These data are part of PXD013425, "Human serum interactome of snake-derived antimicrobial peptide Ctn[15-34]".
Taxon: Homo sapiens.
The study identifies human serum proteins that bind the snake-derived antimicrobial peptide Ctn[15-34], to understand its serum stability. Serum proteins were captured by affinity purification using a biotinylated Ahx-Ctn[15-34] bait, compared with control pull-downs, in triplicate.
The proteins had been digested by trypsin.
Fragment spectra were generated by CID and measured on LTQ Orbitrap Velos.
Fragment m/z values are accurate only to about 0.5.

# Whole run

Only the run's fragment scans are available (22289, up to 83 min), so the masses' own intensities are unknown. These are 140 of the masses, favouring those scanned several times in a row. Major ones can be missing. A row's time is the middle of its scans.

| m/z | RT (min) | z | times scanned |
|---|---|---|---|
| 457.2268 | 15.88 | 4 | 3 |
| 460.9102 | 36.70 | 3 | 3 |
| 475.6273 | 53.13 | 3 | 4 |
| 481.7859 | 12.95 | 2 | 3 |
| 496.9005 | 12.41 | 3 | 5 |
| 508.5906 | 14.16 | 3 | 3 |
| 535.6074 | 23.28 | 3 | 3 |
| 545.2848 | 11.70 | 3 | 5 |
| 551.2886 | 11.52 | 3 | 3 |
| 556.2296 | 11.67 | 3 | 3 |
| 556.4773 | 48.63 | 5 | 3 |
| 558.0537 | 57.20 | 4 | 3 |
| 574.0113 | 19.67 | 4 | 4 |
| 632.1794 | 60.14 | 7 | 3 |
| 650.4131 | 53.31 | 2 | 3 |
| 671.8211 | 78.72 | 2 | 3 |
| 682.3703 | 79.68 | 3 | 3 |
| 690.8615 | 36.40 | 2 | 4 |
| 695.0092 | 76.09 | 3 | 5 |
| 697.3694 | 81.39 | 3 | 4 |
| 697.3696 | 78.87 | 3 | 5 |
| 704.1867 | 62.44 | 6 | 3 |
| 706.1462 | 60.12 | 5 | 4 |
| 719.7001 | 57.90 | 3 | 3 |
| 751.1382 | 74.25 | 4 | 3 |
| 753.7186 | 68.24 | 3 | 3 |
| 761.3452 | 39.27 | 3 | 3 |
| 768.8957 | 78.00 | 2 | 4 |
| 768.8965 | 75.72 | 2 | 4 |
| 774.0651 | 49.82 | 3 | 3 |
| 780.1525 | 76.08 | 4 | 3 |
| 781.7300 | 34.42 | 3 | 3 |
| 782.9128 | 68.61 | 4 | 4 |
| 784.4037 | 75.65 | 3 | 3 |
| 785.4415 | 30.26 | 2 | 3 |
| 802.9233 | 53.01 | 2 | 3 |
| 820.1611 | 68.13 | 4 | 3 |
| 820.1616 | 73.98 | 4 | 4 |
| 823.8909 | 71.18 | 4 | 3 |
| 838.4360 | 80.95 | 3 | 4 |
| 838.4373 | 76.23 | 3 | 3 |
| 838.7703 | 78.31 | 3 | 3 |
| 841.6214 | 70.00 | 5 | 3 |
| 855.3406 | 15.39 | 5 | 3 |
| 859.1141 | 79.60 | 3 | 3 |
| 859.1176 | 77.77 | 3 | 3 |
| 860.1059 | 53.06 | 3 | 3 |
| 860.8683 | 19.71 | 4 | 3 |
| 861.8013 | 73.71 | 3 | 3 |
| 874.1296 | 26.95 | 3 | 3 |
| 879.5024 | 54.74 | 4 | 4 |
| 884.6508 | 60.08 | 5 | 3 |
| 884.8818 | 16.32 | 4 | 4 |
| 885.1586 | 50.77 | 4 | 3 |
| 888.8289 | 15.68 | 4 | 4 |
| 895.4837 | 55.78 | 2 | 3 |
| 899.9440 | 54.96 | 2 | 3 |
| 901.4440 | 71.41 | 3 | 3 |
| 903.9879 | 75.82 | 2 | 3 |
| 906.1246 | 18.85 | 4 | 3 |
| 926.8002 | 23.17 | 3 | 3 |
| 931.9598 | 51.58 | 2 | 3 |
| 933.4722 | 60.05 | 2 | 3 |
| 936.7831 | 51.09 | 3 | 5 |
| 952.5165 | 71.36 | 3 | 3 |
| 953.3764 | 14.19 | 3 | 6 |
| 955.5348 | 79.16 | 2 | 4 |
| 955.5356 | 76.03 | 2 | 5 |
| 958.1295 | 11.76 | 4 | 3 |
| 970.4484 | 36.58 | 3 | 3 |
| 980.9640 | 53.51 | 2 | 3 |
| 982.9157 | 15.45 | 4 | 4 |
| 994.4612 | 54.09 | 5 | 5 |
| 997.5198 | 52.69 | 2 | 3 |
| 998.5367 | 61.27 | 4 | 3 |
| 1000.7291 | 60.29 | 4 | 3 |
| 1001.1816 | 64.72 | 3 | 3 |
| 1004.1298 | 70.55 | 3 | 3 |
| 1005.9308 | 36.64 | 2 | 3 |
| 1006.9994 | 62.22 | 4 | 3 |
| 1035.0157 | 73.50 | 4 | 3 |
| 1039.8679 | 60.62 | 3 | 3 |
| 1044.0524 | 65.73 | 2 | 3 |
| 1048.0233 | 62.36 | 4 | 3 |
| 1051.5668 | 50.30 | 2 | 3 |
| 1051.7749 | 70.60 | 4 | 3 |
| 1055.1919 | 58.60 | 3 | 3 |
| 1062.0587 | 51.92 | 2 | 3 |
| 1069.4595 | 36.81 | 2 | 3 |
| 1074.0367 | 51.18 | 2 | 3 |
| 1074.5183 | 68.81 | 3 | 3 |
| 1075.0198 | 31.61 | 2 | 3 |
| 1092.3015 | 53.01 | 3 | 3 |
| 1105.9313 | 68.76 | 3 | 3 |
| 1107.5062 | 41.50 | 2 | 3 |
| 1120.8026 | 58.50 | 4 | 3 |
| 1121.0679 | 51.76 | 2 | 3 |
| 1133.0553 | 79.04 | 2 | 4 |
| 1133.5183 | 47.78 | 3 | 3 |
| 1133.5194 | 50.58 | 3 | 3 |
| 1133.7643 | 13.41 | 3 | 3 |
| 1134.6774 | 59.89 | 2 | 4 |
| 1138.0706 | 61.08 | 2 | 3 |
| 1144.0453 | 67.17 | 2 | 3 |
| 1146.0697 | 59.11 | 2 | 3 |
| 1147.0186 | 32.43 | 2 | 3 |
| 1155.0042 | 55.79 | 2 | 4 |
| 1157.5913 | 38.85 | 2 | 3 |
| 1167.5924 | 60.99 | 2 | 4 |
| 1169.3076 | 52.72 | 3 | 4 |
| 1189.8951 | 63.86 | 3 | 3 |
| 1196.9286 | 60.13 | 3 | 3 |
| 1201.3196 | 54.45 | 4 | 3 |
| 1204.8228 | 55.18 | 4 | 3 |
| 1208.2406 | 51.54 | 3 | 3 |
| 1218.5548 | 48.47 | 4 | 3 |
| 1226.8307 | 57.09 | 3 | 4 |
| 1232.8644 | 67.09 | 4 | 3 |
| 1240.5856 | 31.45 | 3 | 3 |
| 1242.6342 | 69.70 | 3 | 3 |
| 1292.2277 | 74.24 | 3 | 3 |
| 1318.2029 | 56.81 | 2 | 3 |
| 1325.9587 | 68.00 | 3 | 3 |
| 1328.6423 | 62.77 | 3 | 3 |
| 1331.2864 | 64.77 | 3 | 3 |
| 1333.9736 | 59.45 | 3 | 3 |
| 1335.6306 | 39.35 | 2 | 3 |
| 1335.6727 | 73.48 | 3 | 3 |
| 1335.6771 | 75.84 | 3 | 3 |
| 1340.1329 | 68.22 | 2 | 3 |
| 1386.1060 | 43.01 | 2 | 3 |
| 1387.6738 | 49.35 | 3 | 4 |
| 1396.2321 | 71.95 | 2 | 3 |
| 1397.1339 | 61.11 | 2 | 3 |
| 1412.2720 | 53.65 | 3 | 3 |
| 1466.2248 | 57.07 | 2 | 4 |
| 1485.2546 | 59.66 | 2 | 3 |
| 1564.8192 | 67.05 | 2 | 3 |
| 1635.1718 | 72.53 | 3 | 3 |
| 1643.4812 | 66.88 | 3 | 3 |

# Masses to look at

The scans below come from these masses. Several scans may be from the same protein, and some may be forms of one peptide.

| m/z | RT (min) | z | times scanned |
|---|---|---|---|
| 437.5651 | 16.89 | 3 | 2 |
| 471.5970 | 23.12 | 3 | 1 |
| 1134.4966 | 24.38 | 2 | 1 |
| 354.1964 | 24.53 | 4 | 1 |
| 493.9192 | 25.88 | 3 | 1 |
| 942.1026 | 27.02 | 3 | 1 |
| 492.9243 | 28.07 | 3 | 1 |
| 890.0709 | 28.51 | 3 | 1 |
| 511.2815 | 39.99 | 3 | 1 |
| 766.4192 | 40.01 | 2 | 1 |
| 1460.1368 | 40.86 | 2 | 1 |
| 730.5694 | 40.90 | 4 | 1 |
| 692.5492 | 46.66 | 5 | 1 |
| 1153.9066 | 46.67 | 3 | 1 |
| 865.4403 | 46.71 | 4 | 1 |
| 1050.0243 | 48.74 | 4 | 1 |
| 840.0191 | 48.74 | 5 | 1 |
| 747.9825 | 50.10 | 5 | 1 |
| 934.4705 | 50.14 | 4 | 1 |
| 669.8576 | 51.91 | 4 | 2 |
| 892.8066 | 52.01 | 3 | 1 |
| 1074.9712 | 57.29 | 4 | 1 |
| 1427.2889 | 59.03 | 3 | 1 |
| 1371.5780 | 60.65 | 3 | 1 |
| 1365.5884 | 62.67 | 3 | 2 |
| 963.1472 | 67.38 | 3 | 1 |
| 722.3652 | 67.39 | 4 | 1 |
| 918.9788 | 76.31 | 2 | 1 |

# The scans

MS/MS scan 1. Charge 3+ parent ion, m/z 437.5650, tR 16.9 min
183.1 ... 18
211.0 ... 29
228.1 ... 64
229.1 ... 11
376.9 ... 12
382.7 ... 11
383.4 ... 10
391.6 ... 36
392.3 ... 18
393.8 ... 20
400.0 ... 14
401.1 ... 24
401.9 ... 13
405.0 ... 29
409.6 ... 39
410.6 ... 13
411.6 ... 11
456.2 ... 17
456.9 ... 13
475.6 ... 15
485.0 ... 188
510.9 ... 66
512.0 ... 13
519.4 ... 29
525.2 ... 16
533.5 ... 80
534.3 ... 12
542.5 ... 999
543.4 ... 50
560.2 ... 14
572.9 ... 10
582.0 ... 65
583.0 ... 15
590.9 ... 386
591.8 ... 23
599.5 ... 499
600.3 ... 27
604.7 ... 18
Peaks accounted for:
* 211.0 = b2-17
* 228.1 = b2
* 485.0 = y8(2+)
* 533.5 = y9-18(2+)
* 542.5 = y9(2+)
* 599.5 = y10(2+)
Call: LNN[+0.9840]GEITQHRK
Confidence in the match: very likely

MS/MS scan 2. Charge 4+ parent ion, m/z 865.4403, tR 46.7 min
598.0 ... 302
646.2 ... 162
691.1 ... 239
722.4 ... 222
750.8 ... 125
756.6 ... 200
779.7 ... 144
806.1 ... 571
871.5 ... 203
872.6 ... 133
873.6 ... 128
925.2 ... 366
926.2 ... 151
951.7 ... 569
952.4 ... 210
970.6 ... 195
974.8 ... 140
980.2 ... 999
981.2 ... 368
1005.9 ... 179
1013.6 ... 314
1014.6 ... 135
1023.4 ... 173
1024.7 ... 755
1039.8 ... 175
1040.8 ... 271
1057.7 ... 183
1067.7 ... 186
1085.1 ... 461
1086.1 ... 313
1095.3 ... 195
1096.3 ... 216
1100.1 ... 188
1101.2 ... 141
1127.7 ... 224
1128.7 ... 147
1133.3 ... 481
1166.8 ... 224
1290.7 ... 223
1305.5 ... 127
Peaks accounted for:
* 598.0 = b10(2+)
* 646.2 = y10(2+)
* 691.1 = b12(2+)
* 722.4 = y6
* 756.6 = b6 or b13(2+)
* 779.7 = y13(2+)
* 806.1 = b14(2+)
* 871.5 = b7
* 872.6 = b7 iso1
* 925.2 = y16(2+)
* 951.7 = b17(2+)
* 970.6 = b8
* 974.8 = y17(2+)
* 980.2 = b18(2+)
* 1013.6 = y8
* 1014.6 = y8 iso1
* 1057.7 = b9
* 1085.1 = b20(2+)
* 1127.7 = y9
* 1128.7 = y9 iso1
* 1133.3 = y20(2+)
* 1166.8 = b21(2+) or a10
* 1290.7 = y10
* 1305.5 = b23(2+)
Call: ITC[+57.0215]RKPDVSHGEMVSGFGPIYNYKDTIVFK
Confidence in the match: near certain

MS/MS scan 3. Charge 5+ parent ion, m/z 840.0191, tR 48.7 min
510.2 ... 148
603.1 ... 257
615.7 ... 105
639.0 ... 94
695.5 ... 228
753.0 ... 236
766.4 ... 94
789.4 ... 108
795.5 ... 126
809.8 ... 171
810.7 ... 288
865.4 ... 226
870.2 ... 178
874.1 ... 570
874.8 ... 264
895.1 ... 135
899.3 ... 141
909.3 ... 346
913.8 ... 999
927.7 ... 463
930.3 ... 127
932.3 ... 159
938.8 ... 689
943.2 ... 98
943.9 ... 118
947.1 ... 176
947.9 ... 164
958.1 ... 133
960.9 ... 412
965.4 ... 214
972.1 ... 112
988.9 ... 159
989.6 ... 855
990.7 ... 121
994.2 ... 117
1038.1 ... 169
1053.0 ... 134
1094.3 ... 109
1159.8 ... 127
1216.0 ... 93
Peaks accounted for:
* 603.1 = b6 or y10(2+)
* 695.5 = y12(2+)
* 753.0 = y13(2+)
* 927.7 = y24(3+)
* 965.4 = y25(3+)
* 1038.1 = y18(2+)
Call: ELDSTGTPTGKESIVQVHIEVLDENDNAPEFAKPYQPK
Confidence in the match: very likely

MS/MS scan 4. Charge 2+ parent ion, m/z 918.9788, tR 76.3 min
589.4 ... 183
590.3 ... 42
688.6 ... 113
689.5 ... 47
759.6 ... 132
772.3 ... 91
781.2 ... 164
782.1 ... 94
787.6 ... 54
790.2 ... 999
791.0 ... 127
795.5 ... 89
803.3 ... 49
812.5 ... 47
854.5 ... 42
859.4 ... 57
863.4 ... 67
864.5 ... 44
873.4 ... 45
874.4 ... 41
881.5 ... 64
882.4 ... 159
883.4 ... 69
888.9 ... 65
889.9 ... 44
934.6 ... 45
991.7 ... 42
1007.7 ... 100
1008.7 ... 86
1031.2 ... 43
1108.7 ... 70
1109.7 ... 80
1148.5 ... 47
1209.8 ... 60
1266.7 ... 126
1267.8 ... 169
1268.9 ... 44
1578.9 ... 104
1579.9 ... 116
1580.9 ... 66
Peaks accounted for: no assignments
Call: unknown

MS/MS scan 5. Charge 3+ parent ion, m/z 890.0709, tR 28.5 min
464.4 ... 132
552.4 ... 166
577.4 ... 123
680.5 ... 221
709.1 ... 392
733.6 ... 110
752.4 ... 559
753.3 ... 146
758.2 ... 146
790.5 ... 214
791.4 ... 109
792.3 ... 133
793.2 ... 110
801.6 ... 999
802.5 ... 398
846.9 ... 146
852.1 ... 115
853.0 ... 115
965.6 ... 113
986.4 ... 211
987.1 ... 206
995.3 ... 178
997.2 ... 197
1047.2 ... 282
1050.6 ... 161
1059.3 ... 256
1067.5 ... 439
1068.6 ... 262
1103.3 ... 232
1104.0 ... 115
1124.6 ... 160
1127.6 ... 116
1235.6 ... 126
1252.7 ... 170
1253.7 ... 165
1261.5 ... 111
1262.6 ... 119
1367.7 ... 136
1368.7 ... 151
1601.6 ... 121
Peaks accounted for:
* 464.4 = y4
* 552.4 = b5
* 577.4 = y5
* 680.5 = b6
* 709.1 = b12(2+)
* 733.6 = y7
* 752.4 = y19(3+)
* 790.5 = b7-18 or y20(3+)
* 801.6 = y14(2+)
* 995.3 = y17(2+)
* 997.2 = b17(2+)
* 1059.3 = y18(2+)
* 1067.5 = b9
* 1068.6 = b9 iso1
* 1103.3 = b19(2+)
* 1124.6 = y10
* 1127.6 = y19(2+)
* 1252.7 = y11 or b22-18(2+)
* 1367.7 = y12
Call: LGEDHKQC[+57.0215]VPHDQC[+57.0215]AC[+57.0215]GVLTSEK
Confidence in the match: near certain

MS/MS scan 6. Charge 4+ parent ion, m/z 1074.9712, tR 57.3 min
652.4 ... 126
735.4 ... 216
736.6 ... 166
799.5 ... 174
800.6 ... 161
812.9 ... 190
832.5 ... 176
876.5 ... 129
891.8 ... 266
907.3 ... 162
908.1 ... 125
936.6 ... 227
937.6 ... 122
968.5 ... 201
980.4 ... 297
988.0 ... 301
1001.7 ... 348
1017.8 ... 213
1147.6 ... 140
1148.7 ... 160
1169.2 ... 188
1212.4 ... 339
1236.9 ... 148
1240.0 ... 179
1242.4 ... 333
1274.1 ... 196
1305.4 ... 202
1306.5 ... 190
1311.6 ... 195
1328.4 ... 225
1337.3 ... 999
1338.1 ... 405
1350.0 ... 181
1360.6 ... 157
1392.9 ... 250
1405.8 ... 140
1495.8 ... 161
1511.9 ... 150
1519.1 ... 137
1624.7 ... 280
Peaks accounted for:
* 652.4 = y5
* 735.4 = y12(2+)
* 799.5 = y6
* 876.5 = b21(3+)
* 936.6 = y7
* 937.6 = y7 iso1
* 968.5 = b15(2+)
* 980.4 = y25(3+)
* 1212.4 = y9
* 1242.4 = b19(2+)
* 1274.1 = y31(3+)
* 1311.6 = y10
* 1328.4 = y23-18(2+) or y32(3+)
* 1337.3 = y23(2+)
* 1495.8 = b11
Call: GKQYWEYQFQHQPSQEEC[+57.0215]EGSSLSAVFEHFAM[+15.9949]MQR via the M+1 peak
Confidence in the match: toss-up
Other candidates: GKQYWEYQFQ[+0.9840]HQPSQEEC[+57.0215]EGSSLSAVFEHFAM[+15.9949]MQR, long shot; GKQYWEYQ[+0.9840]FQHQPSQEEC[+57.0215]EGSSLSAVFEHFAM[+15.9949]MQR, long shot; GKQ[+0.9840]YWEYQFQHQPSQEEC[+57.0215]EGSSLSAVFEHFAM[+15.9949]MQR, long shot

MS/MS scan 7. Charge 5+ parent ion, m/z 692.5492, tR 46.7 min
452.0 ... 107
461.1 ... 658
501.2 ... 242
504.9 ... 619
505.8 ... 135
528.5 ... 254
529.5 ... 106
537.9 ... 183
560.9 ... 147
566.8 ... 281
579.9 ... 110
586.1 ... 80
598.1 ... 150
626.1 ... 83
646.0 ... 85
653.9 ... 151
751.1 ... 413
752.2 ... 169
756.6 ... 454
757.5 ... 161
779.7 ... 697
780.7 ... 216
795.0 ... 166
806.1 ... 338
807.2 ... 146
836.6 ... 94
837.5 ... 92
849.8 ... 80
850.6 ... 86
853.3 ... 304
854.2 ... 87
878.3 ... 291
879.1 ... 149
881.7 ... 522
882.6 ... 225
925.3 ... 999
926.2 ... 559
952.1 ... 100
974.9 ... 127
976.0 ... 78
Same neutral mass as scan 2, in a different charge state and at about the same time. Recurring here: scan 2's b10(2+), b14(2+), y10(2+), y13(2+), y16(2+) and y17(2+).
Peaks accounted for:
* 586.1 = b16(3+)
* 598.1 = b10(2+)
* 646.0 = y10(2+)
* 751.1 = y12(2+)
* 756.6 = b13(2+) or b6
* 779.7 = y13(2+)
* 806.1 = b14(2+)
* 849.8 = b15(2+)
* 850.6 = y7
* 878.3 = b16(2+)
* 881.7 = y15(2+)
* 925.3 = y16(2+)
* 974.9 = y17(2+)
Call: ITC[+57.0215]RKPDVSHGEMVSGFGPIYNYKDTIVFK
Confidence in the match: very likely

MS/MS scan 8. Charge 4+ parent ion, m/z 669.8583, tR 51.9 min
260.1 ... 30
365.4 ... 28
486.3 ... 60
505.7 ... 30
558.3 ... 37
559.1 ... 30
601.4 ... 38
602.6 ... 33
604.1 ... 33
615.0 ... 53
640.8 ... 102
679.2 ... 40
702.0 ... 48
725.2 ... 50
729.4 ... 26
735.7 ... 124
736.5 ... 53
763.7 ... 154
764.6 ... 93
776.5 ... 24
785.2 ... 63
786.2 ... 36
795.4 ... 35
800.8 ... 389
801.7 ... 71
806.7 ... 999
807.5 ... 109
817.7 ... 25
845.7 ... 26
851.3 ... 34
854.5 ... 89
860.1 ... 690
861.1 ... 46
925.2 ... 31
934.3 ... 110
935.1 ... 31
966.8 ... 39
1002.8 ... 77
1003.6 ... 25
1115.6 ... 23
Peaks accounted for:
* 260.1 = b2
* 365.4 = y6(2+)
* 486.3 = y4
* 558.3 = y10(2+)
* 601.4 = y5
* 615.0 = y11(2+)
* 679.2 = y12(2+)
* 729.4 = y6
* 735.7 = y13(2+)
* 763.7 = y21(3+)
* 785.2 = y14(2+)
* 800.8 = y22-18(3+) or y22-17(3+)
* 806.7 = y22(3+)
* 860.1 = y23(3+)
* 934.3 = y17(2+)
* 1002.8 = y18(2+)
* 1115.6 = y10
Call: VC[+57.0215]ENAVHGQLVLQISAIDKDITPR
Confidence in the match: near certain

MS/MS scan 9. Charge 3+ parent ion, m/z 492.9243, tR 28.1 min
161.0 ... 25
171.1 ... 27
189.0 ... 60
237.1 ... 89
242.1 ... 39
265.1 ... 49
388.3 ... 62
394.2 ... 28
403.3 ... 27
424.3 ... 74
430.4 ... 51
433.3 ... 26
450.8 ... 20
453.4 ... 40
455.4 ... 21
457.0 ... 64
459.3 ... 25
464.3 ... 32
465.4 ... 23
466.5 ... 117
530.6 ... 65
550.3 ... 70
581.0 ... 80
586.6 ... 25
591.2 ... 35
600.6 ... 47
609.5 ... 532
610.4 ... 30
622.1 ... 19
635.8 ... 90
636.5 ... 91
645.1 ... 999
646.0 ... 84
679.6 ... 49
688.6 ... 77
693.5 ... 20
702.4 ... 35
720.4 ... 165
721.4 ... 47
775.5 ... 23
Peaks accounted for:
* 171.1 = b2-18
* 189.0 = b2
* 242.1 = b3-18
* 388.3 = y6(2+)
* 403.3 = y3
* 464.3 = b9(2+)
* 530.6 = y8(2+)
* 550.3 = y4
* 581.0 = y9(2+)
* 609.5 = y10(2+)
* 635.8 = y11-18(2+)
* 645.1 = y11(2+)
* 688.6 = y12(2+)
* 702.4 = b7
* 775.5 = y6
Call: TSAGTRQPQFIS[+27.9949]R
Confidence in the match: very likely

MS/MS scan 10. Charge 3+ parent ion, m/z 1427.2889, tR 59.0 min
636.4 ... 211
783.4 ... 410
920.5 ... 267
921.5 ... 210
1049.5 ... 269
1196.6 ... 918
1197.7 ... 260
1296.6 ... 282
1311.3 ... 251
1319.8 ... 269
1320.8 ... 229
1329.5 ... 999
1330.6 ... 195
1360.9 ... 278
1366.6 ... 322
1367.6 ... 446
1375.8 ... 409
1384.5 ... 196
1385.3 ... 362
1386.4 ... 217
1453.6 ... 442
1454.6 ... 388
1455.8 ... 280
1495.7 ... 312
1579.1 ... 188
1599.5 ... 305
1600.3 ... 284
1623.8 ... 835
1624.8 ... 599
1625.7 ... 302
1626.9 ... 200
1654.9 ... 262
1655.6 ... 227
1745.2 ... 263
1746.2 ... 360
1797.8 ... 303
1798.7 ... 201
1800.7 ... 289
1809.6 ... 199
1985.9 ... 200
Peaks accounted for:
* 636.4 = y5
* 783.4 = y6
* 920.5 = y7
* 1049.5 = y8
* 1196.6 = y9
* 1197.7 = y9 iso1
* 1329.5 = y23(2+)
* 1366.6 = y11
* 1453.6 = y12
* 1454.6 = y12 iso1
* 1495.7 = b11
* 1599.5 = y27(2+)
* 1623.8 = b12
* 1624.8 = b12 iso1
* 1745.2 = y29(2+)
* 1797.8 = y16
* 1798.7 = y16 iso1
* 1809.6 = y30(2+)
Call: GKQYWEYQFQHQPSQEEC[+57.0215]EGSSLSAVFEHFAMMQR
Confidence in the match: very likely

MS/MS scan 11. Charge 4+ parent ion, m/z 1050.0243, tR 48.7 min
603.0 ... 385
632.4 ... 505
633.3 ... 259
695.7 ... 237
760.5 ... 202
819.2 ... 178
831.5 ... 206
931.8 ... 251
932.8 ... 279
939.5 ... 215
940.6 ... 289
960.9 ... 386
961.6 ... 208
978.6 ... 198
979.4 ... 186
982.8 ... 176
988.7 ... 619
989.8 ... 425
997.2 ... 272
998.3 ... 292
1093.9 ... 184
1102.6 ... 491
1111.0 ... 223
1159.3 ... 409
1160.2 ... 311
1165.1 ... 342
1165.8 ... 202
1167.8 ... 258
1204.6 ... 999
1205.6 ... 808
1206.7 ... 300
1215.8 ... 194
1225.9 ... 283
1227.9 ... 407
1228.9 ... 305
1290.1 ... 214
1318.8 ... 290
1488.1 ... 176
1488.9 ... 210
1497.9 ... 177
Peaks accounted for:
* 603.0 = b6 or y10(2+)
* 632.4 = y5
* 633.3 = y5 iso1
* 760.5 = y6
* 831.5 = y7
* 940.6 = b18(2+)
* 978.6 = y8
* 997.2 = b19(2+)
* 998.3 = b28(3+)
* 1102.6 = y19(2+)
* 1111.0 = b21(2+)
* 1159.3 = y20(2+)
* 1165.1 = y31(3+)
* 1167.8 = b22(2+)
* 1204.6 = y10
* 1205.6 = y10 iso1
* 1227.9 = y21(2+)
* 1290.1 = b24(2+)
* 1318.8 = y36(3+)
Call: ELDSTGTPTGKESIVQVHIEVLDENDNAPEFAKPYQPK via the M+1 peak
Confidence in the match: very likely

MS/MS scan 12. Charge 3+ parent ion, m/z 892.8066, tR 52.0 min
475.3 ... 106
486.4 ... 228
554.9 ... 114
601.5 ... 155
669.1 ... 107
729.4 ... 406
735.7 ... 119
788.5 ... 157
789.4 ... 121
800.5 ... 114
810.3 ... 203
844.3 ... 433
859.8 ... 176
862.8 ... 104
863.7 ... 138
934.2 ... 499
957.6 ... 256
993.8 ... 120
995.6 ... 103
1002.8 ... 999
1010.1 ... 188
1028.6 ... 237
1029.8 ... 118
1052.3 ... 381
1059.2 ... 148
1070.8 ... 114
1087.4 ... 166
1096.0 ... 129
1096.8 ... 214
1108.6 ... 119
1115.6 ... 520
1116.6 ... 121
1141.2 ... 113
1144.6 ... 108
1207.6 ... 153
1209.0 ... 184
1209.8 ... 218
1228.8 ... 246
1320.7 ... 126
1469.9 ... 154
The same neutral mass as scan 8, at another charge and at about the same time. The peaks in common include scan 8's y4, y5, y6, y10, y13(2+), y17(2+) and y18(2+).
Peaks accounted for:
* 486.4 = y4
* 554.9 = b10(2+)
* 601.5 = y5
* 729.4 = y6
* 735.7 = y13(2+)
* 810.3 = b7
* 844.3 = y7
* 934.2 = y17(2+)
* 957.6 = y8
* 995.6 = b9
* 1002.8 = y18(2+)
* 1028.6 = y9
* 1029.8 = y9 iso1
* 1052.3 = y19(2+)
* 1096.0 = b20(2+)
* 1108.6 = b10
* 1115.6 = y10
* 1116.6 = y10 iso1
* 1144.6 = y21(2+)
* 1207.6 = b11
* 1209.0 = y22(2+)
* 1228.8 = y11
* 1320.7 = b12
* 1469.9 = y13
Call: VC[+57.0215]ENAVHGQLVLQISAIDKDITPR
Confidence in the match: near certain

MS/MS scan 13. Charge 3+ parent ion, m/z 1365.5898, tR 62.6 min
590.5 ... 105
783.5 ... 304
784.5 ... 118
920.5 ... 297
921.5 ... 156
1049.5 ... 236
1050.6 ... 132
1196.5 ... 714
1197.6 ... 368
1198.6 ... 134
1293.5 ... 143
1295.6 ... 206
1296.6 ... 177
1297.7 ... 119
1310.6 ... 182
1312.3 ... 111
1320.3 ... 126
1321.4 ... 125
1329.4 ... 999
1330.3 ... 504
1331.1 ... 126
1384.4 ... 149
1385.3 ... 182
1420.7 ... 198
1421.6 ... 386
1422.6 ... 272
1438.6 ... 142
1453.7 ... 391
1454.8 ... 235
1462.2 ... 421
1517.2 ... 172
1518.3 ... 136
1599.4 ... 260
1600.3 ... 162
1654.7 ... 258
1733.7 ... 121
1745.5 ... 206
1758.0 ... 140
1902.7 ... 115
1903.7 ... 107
Against scan 10, the neutral mass is about 185.10 Da lighter. Shared peaks include that scan's y6, y7, y8, y9, y12, y23(2+) and y27(2+). Shifted by that mass: scan 10's b11 to 1310.6 (b9 here), b12 to 1438.6 (b10 here).
Peaks accounted for:
* 783.5 = y6
* 784.5 = y6 iso1
* 920.5 = y7
* 921.5 = y7 iso1
* 1049.5 = y8
* 1050.6 = y8 iso1
* 1196.5 = y9
* 1197.6 = y9 iso1
* 1293.5 = b9-17
* 1295.6 = y10
* 1296.6 = y10 iso1
* 1310.6 = b9
* 1320.3 = y23-18(2+)
* 1329.4 = y23(2+)
* 1420.7 = b10-18
* 1421.6 = b10-17
* 1422.6 = b10-17 iso1
* 1438.6 = b10
* 1453.7 = y12
* 1454.8 = y12 iso1
* 1599.4 = y27(2+)
* 1654.7 = y28-17(2+) or y28-18(2+)
* 1902.7 = y31(2+)
Call: QYWEYQFQHQPSQEEC[+57.0215]EGSSLSAVFEHFAMMQR
Confidence in the match: very likely

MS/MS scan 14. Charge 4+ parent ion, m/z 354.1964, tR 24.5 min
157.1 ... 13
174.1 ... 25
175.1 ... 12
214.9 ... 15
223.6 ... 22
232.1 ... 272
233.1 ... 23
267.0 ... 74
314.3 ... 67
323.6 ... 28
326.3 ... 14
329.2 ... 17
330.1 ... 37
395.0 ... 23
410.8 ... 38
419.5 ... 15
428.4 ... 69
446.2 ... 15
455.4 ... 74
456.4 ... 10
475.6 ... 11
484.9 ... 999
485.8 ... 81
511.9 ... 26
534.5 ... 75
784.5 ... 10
Peaks accounted for:
* 174.1 = y3(2+)
* 223.6 = y4(2+)
* 232.1 = y2
* 323.6 = b8(3+)
* 330.1 = y3-17
* 395.0 = b10(3+)
* 410.8 = y10(3+)
* 484.9 = b8(2+)
* 534.5 = b9(2+)
Call: ALC[+57.0215]RKPELVN[+0.9840]GR
Confidence in the match: near certain

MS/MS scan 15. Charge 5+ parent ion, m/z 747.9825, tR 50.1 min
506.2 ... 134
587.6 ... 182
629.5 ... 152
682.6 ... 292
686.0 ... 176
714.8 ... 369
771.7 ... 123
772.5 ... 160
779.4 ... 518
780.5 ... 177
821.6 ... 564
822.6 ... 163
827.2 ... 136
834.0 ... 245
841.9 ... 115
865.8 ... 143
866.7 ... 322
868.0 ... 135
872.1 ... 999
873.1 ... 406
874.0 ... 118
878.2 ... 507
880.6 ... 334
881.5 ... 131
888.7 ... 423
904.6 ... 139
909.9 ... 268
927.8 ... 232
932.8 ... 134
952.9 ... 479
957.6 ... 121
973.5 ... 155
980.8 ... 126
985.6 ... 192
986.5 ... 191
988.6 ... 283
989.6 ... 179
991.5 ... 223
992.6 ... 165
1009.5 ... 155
Peaks accounted for:
* 629.5 = b10(2+)
* 682.6 = y6
* 686.0 = b11(2+)
* 779.4 = y7
* 780.5 = y7 iso1
* 821.6 = b14(2+)
* 872.1 = b23(3+)
* 878.2 = b15(2+)
* 880.6 = y8
* 881.5 = y8 iso1
* 927.8 = b16(2+)
* 952.9 = b25(3+)
* 957.6 = b8
* 1009.5 = y9
Call: LDRENISEYHLTAVIVDKDTGENLETPSSFTIK via the M+1 peak
Confidence in the match: likely
Other candidates: LDRENISEYHLTAVIVDKDTGEN[+0.9840]LETPSSFTIK, long shot
Either deamidation, or the instrument picked a heavier isotope.

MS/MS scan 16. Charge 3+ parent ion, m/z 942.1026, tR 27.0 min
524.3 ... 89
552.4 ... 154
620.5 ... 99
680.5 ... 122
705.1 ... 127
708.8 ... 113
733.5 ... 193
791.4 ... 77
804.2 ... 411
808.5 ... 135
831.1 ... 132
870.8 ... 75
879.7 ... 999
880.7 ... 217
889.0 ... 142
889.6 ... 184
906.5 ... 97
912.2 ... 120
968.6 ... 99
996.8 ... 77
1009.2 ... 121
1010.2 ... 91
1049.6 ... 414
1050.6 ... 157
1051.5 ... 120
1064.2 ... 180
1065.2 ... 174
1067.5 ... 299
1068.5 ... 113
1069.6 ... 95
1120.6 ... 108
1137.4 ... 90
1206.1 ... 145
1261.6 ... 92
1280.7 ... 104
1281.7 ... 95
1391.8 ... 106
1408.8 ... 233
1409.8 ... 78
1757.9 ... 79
Compared with scan 5, the neutral mass is about 156.10 Da heavier. Recurring here: scan 5's b5, b6, b9 and b12(2+). Shifted by that mass, divided by the ion's charge: that scan's y4 to 620.5 (y5 here), y5 to 733.5 (y6 here), y7 to 889.6 (y8 here), y10 to 1280.7 (y11 here), y14(2+) to 879.7 (y15(2+) here).
Peaks accounted for:
* 524.3 = a5
* 552.4 = b5
* 620.5 = y5
* 680.5 = b6
* 705.1 = y12(2+)
* 708.8 = b12(2+)
* 733.5 = y6
* 791.4 = b7-17
* 804.2 = y20(3+)
* 808.5 = b7
* 831.1 = y14(2+)
* 870.8 = y15-18(2+)
* 879.7 = y15(2+)
* 889.6 = y8
* 968.6 = b8 or b16(2+)
* 1009.2 = y17(2+)
* 1049.6 = y9
* 1064.2 = y18-18(2+)
* 1067.5 = b9
* 1068.5 = b9 iso1
* 1120.6 = y10
* 1137.4 = y19(2+)
* 1206.1 = y20(2+)
* 1261.6 = b22(2+)
* 1280.7 = y11
* 1281.7 = y11 iso1
* 1391.8 = y12-17
* 1408.8 = y12
* 1409.8 = y12 iso1
Call: LGEDHKQC[+57.0215]VPHDQC[+57.0215]AC[+57.0215]GVLTSEKR
Confidence in the match: near certain

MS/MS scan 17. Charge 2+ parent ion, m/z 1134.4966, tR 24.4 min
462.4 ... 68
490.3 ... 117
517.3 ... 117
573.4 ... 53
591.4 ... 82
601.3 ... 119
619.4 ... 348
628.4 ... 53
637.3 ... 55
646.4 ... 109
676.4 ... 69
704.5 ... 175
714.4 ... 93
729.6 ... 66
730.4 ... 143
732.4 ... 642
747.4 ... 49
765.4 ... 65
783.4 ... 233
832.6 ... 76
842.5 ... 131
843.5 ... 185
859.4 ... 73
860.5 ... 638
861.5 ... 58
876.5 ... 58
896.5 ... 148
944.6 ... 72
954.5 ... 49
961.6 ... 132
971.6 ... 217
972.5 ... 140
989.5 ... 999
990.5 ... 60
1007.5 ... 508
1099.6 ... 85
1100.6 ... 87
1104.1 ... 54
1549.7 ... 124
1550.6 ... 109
Peaks accounted for:
* 462.4 = y4
* 601.3 = y6-17
* 637.3 = y16-18(2+)
* 646.4 = y16(2+)
* 714.4 = y8-18
* 732.4 = y8
* 989.5 = y11-17
* 990.5 = y11-17 iso1
* 1549.7 = y20
* 1550.6 = y20 iso1
Call: HYSSSR[+0.9840]SGGGGGGGGC[+57.0215]GGGGGVSSLR
Confidence in the match: long shot
Other candidates: HYSSSRSGGGGGGGGC[+57.0215]GGGGGVSSLR via the M+1 peak, long shot; HYSSSRSGGGGGGGGC[+57.0215]GGGGGVSSLR[+0.9840], long shot

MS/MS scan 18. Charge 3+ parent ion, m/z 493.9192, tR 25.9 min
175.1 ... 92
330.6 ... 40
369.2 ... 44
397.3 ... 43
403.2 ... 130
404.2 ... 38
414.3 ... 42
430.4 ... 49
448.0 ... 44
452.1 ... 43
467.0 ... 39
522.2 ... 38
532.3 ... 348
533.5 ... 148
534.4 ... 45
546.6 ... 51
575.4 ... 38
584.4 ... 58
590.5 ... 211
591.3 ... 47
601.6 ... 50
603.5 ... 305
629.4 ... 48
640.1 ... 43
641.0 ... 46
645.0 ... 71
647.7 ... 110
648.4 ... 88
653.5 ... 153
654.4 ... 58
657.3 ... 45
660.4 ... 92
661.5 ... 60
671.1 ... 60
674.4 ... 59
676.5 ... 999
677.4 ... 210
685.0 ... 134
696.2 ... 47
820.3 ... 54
Peaks accounted for:
* 175.1 = y1
* 330.6 = y5(2+)
* 403.2 = y3
* 404.2 = y3 iso1
* 414.3 = b4
* 532.3 = y4
* 590.5 = y9(2+)
* 647.7 = y10(2+)
* 653.5 = b11(2+)
* 660.4 = y5
* 676.5 = y11(2+)
* 820.3 = b7
Call: KGDIYNEKELDR
Confidence in the match: near certain

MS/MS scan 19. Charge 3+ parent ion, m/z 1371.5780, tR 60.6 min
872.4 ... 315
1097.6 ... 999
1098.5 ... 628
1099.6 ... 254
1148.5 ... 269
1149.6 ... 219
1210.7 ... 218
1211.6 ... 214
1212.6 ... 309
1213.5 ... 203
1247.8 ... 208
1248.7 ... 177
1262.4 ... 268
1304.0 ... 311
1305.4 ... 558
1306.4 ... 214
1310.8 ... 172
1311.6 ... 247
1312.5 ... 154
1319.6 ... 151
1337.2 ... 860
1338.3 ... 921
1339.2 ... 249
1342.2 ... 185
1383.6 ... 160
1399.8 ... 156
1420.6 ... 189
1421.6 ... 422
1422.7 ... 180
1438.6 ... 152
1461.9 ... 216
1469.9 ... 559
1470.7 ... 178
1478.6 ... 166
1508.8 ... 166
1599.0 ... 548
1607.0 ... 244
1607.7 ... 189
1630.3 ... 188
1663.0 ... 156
Peaks accounted for:
* 1212.6 = y30(3+)
* 1311.6 = b9
* 1383.6 = y11
* 1421.6 = b10-18
* 1422.7 = b10-18 iso1
* 1469.9 = y25(2+)
* 1607.7 = y27(2+)
Call: QYWEYQ[+0.9840]FQHQPSQEEC[+57.0215]EGSSLSAVFEHFAMM[+15.9949]Q[+0.9840]R
Confidence in the match: long shot
Other candidates: Q[+0.9840]YWEYQFQHQPSQEEC[+57.0215]EGSSLSAVFEHFAMM[+15.9949]Q[+0.9840]R, long shot; QYWEYQFQHQPSQ[+0.9840]EEC[+57.0215]EGSSLSAVFEHFAMM[+15.9949]Q[+0.9840]R, long shot; QYWEYQFQ[+0.9840]HQPSQEEC[+57.0215]EGSSLSAVFEHFAMM[+15.9949]Q[+0.9840]R, long shot
The fragments leave the site open.

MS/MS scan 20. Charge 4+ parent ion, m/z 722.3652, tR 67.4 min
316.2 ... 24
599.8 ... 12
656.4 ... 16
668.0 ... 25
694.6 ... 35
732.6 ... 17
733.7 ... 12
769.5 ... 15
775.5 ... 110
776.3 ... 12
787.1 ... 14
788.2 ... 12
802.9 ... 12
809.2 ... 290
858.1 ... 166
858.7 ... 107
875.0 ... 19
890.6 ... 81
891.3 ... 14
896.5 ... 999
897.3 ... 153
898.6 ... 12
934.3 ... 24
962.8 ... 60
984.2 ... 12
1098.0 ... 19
Peaks accounted for:
* 694.6 = y18(3+)
* 775.5 = y20(3+)
* 809.2 = y21(3+)
* 858.1 = y22(3+)
* 896.5 = y23(3+)
* 934.3 = y16(2+)
Call: SLDFTELDVAAEKIDRFM[+15.9949]QAVTGWK
Confidence in the match: very likely

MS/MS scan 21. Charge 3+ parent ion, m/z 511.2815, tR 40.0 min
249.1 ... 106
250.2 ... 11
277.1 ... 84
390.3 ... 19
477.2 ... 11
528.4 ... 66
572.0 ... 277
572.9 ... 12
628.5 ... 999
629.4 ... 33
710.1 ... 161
Peaks accounted for:
* 249.1 = a2
* 277.1 = b2
* 390.3 = b3
* 477.2 = b4
* 528.4 = y10(2+)
* 572.0 = y11(2+)
* 628.5 = y12(2+)
* 710.1 = y13(2+)
Call: IYISGMAPRPS[+27.9949]LAK
Confidence in the match: long shot

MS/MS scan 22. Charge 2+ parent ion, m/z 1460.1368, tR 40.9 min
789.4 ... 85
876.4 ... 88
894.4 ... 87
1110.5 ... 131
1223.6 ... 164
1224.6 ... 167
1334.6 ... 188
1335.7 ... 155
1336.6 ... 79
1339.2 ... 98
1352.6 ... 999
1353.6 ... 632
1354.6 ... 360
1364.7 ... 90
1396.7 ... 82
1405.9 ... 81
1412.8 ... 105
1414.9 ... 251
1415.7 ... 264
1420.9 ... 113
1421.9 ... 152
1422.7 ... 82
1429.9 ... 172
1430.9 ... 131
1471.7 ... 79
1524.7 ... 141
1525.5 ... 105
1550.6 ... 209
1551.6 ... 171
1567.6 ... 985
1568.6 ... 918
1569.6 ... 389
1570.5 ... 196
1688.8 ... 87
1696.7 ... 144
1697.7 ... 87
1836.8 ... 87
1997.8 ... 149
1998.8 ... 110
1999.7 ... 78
Peaks accounted for:
* 789.4 = y6
* 876.4 = y7
* 894.4 = a8
* 1110.5 = y9
* 1223.6 = y10
* 1334.6 = y11-18
* 1335.7 = y11-18 iso1
* 1352.6 = y11
* 1353.6 = y11 iso1
* 1524.7 = y13
* 1525.5 = y13 iso1
* 1550.6 = b13-17
* 1551.6 = b13-17 iso1
* 1567.6 = b13
* 1568.6 = b13 iso1
* 1696.7 = b14
* 1697.7 = b14 iso1
* 1997.8 = y16
* 1998.8 = y16 iso1
Call: SRPANHC[+57.0215]VYFYGDEISFSC[+57.0215]HETSR
Confidence in the match: very likely

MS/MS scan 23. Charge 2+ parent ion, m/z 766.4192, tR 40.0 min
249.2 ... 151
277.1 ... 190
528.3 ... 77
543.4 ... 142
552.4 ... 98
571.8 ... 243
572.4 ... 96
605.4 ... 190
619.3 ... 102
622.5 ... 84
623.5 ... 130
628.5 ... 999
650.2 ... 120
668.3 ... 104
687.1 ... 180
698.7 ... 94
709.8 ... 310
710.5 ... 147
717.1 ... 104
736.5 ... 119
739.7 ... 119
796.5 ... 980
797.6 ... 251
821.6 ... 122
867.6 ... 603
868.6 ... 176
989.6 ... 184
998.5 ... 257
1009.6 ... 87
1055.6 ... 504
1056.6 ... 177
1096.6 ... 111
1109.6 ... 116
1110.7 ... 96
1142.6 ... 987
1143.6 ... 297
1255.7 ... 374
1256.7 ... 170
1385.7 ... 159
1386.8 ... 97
Peaks accounted for:
* 249.2 = a2
* 277.1 = b2
* 528.3 = y10(2+)
* 543.4 = y5
* 571.8 = y11(2+)
* 628.5 = y12(2+)
* 709.8 = y13(2+)
* 736.5 = b7
* 796.5 = y7
* 797.6 = y7 iso1
* 867.6 = y8
* 868.6 = y8 iso1
* 989.6 = b9
* 998.5 = y9
* 1055.6 = y10
* 1056.6 = y10 iso1
* 1142.6 = y11
* 1143.6 = y11 iso1
* 1255.7 = y12
* 1256.7 = y12 iso1
* 1385.7 = b13
* 1386.8 = b13 iso1
Call: IYISGMAPRPS[+27.9949]LAK
Confidence in the match: very likely

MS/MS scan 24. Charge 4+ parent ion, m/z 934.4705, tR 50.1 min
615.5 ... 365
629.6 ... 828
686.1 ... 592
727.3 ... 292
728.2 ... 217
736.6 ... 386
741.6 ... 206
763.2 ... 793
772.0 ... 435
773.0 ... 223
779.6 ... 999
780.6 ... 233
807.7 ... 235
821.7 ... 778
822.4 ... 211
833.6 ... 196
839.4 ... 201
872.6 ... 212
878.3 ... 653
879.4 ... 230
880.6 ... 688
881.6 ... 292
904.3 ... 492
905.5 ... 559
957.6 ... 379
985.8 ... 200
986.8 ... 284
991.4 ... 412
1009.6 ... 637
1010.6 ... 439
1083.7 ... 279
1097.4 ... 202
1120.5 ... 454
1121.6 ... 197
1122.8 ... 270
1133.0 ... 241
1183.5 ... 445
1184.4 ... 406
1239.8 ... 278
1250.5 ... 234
Peaks accounted for:
* 629.6 = b10(2+)
* 686.1 = b11(2+)
* 736.6 = b12(2+)
* 741.6 = b6
* 772.0 = b13(2+) or b20(3+)
* 779.6 = y7
* 780.6 = y7 iso1
* 821.7 = b14(2+)
* 872.6 = y24(3+)
* 878.3 = b15(2+)
* 880.6 = y8
* 881.6 = y8 iso1
* 957.6 = b8
* 991.4 = y18(2+)
* 1009.6 = y9
* 1010.6 = y9 iso1
* 1097.4 = y20(2+)
* 1120.5 = b9
* 1121.6 = b9 iso1
* 1122.8 = y10
* 1133.0 = y21(2+)
* 1183.5 = y22(2+)
* 1239.8 = y23(2+)
* 1250.5 = b22(2+)
Call: LDRENISEYHLTAVIVDKDTGENLETPSSFTIK
Confidence in the match: very likely

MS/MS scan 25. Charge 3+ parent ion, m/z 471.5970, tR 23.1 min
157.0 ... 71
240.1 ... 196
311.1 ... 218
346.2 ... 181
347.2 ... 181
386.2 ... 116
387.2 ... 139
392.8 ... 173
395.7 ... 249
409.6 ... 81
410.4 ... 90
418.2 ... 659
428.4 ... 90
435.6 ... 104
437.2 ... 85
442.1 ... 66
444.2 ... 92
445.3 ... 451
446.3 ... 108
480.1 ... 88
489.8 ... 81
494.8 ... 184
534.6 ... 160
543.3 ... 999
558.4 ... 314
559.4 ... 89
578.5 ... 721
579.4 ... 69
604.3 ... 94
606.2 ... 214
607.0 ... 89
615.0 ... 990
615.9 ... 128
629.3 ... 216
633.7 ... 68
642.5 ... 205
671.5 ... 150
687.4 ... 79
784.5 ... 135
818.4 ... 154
Peaks accounted for:
* 346.2 = y3
* 392.8 = y7(2+)
* 410.4 = y10(3+)
* 428.4 = b7(2+)
* 445.3 = y4
* 446.3 = y4 iso1
* 534.6 = b9(2+) or y9(2+)
* 558.4 = y5
* 559.4 = y5 iso1
* 615.0 = y10(2+)
* 629.3 = b5
* 671.5 = y11(2+)
* 687.4 = y6
* 784.5 = y7
Call: ALC[+57.0215]RKPELVNGR
Confidence in the match: near certain

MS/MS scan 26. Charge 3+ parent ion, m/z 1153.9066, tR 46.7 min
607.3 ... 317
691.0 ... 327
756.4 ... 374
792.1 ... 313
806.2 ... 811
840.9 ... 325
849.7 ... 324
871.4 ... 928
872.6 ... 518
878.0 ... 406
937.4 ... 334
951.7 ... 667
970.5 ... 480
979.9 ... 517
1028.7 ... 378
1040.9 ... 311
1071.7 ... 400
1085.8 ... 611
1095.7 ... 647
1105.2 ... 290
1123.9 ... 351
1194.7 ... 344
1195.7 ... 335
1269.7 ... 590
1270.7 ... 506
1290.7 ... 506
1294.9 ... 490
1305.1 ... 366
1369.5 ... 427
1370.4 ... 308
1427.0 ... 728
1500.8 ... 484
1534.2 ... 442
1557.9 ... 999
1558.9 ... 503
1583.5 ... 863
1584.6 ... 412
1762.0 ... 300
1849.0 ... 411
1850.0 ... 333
Peaks accounted for:
* 607.3 = y5
* 691.0 = b12(2+)
* 756.4 = b6
* 849.7 = b15(2+)
* 871.4 = b7
* 872.6 = b7 iso1
* 878.0 = b16(2+)
* 951.7 = b17(2+)
* 970.5 = b8
* 979.9 = b18(2+)
* 1028.7 = b19(2+)
* 1194.7 = b10
* 1290.7 = y10
* 1294.9 = y23(2+)
* 1305.1 = b23(2+)
* 1369.5 = b24(2+)
* 1427.0 = b25(2+)
* 1500.8 = y12
* 1534.2 = b27(2+)
* 1557.9 = y13
* 1558.9 = y13 iso1
* 1583.5 = b28(2+)
* 1762.0 = y15
* 1849.0 = y16
* 1850.0 = y16 iso1
Call: ITC[+57.0215]RKPDVSHGEMVSGFGPIYNYKDTIVFK via the M+1 peak
Confidence in the match: long shot
Other candidates: ITC[+57.0215]RKPDVSHGEMVSGFGPIYN[+0.9840]YKDTIVFK, long shot
Either deamidation, or the instrument picked a heavier isotope.

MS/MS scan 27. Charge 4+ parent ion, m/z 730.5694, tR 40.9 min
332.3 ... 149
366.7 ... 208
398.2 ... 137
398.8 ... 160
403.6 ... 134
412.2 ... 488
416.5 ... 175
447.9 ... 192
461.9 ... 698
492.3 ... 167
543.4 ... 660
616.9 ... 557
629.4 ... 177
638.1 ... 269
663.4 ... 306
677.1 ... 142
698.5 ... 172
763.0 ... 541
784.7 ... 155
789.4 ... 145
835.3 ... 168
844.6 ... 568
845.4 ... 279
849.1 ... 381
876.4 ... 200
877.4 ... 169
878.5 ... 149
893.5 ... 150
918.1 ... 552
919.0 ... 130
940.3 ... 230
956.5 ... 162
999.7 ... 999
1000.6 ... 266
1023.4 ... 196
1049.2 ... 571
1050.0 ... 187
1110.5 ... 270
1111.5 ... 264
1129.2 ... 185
The same neutral mass as scan 22, at another charge and at about the same time. The peaks in common include that scan's y6, y7 and y9.
Peaks accounted for:
* 332.3 = b6(2+)
* 412.2 = b4
* 461.9 = b8(2+)
* 492.3 = y4
* 543.4 = b9(2+)
* 616.9 = b10(2+)
* 629.4 = y5
* 663.4 = b6
* 677.1 = y11(2+)
* 698.5 = b11(2+)
* 763.0 = y13(2+)
* 784.7 = b13(2+)
* 789.4 = y6
* 835.3 = y14-18(2+)
* 844.6 = y14(2+)
* 849.1 = b14(2+)
* 876.4 = y7
* 918.1 = y15(2+)
* 999.7 = y16(2+)
* 1023.4 = y8
* 1049.2 = y17(2+)
* 1110.5 = y9
* 1129.2 = y18(2+)
Call: SRPANHC[+57.0215]VYFYGDEISFSC[+57.0215]HETSR
Confidence in the match: near certain

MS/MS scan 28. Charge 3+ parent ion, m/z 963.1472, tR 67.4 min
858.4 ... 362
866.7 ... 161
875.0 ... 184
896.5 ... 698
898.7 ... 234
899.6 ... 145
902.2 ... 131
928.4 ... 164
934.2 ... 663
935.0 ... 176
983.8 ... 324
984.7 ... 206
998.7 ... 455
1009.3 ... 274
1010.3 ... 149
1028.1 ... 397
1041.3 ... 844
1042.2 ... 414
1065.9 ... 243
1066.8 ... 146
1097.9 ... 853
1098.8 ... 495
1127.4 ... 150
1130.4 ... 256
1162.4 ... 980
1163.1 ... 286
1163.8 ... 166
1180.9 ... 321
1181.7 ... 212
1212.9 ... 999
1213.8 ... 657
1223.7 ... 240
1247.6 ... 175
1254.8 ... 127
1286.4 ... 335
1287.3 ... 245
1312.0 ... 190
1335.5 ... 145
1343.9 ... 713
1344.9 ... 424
Peaks accounted for:
* 896.5 = y23(3+)
* 898.7 = y15(2+)
* 934.2 = y16(2+)
* 983.8 = y17(2+)
* 1041.3 = y18(2+)
* 1097.9 = y19(2+)
* 1162.4 = y20(2+) or b11
* 1212.9 = y21(2+)
* 1286.4 = y22(2+)
* 1343.9 = y23(2+)
Call: SLDFTELDVAAEKIDRFM[+15.9949]QAVTGWK via the M+1 peak
Confidence in the match: toss-up
Other candidates: SLDFTELDVAAEKIDRFM[+15.9949]Q[+0.9840]AVTGWK, long shot
Either deamidation, or the instrument picked a heavier isotope.

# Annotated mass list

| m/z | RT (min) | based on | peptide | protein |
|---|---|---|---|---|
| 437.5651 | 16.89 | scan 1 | LNN[+0.9840]GEITQHRK | C4BPA |
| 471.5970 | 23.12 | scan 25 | ALC[+57.0215]RKPELVNGR | C4BPA |
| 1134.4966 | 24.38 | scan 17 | HYSSSR[+0.9840]SGGGGGGGGC[+57.0215]GGGGGVSSLR (only a guess) | KRT10 (or a close relative), if the peptide is right |
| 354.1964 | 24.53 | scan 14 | ALC[+57.0215]RKPELVN[+0.9840]GR | C4BPA |
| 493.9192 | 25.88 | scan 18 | KGDIYNEKELDR | CDH5 |
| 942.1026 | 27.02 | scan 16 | LGEDHKQC[+57.0215]VPHDQC[+57.0215]AC[+57.0215]GVLTSEKR | PROZ |
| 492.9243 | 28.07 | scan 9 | TSAGTRQPQFIS[+27.9949]R | VTN |
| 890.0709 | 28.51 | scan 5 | LGEDHKQC[+57.0215]VPHDQC[+57.0215]AC[+57.0215]GVLTSEK | PROZ |
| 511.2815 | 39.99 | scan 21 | IYISGMAPRPS[+27.9949]LAK (only a guess) | VTN, if the peptide is right |
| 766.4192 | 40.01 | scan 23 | IYISGMAPRPS[+27.9949]LAK | VTN |
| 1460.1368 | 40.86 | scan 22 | SRPANHC[+57.0215]VYFYGDEISFSC[+57.0215]HETSR | C4BPA |
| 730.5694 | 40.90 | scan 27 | SRPANHC[+57.0215]VYFYGDEISFSC[+57.0215]HETSR | C4BPA |
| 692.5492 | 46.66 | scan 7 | ITC[+57.0215]RKPDVSHGEMVSGFGPIYNYKDTIVFK | C4BPA |
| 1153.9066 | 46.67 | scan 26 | ITC[+57.0215]RKPDVSHGEMVSGFGPIYNYKDTIVFK via the M+1 peak (only a guess) | C4BPA, if the peptide is right |
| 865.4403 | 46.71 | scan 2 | ITC[+57.0215]RKPDVSHGEMVSGFGPIYNYKDTIVFK | C4BPA |
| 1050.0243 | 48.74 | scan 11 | ELDSTGTPTGKESIVQVHIEVLDENDNAPEFAKPYQPK via the M+1 peak | CDH5 |
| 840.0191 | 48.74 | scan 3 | ELDSTGTPTGKESIVQVHIEVLDENDNAPEFAKPYQPK | CDH5 |
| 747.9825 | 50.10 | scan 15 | LDRENISEYHLTAVIVDKDTGENLETPSSFTIK via the M+1 peak (uncertain) | CDH5 |
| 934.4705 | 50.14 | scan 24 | LDRENISEYHLTAVIVDKDTGENLETPSSFTIK | CDH5 |
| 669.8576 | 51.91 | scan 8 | VC[+57.0215]ENAVHGQLVLQISAIDKDITPR | CDH5 |
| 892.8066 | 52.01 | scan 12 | VC[+57.0215]ENAVHGQLVLQISAIDKDITPR | CDH5 |
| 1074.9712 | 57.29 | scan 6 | GKQYWEYQFQHQPSQEEC[+57.0215]EGSSLSAVFEHFAM[+15.9949]MQR via the M+1 peak (uncertain) | VTN, if the peptide is right |
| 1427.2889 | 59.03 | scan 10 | GKQYWEYQFQHQPSQEEC[+57.0215]EGSSLSAVFEHFAMMQR | VTN |
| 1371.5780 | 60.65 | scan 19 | QYWEYQ[+0.9840]FQHQPSQEEC[+57.0215]EGSSLSAVFEHFAMM[+15.9949]Q[+0.9840]R (only a guess) | VTN, if the peptide is right |
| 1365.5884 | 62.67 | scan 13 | QYWEYQFQHQPSQEEC[+57.0215]EGSSLSAVFEHFAMMQR | VTN |
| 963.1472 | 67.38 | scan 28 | SLDFTELDVAAEKIDRFM[+15.9949]QAVTGWK via the M+1 peak (only a guess) | AGT, if the peptide is right |
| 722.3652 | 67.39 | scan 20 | SLDFTELDVAAEKIDRFM[+15.9949]QAVTGWK | AGT |
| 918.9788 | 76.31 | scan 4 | unknown | - |

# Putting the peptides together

- Scans 1, 2, 7, 14, 22, 25 and 27: 4 peptides of C4b-binding protein alpha chain (C4BPA, P04003). These scans cover residues 237-266, 370-404 and 482-493 of its 597 residues. Scan 26 may belong here too.
- Scans 3, 8, 11, 12, 15, 18 and 24: 4 peptides of Cadherin-5 (CDH5, P33151). These scans cover residues 108-140, 424-435 and 449-510 of its 784 residues.
- Scans 5 and 16: 2 peptides of Vitamin K-dependent protein Z (PROZ, P22891). These scans cover residues 158-181 of its 400 residues.
- Scans 9, 10, 13 and 23: 4 peptides of Vitronectin (VTN, P04004). These scans cover residues 276-310, 325-337 and 354-367 of its 478 residues. Scans 6, 19 and 21 may belong here too.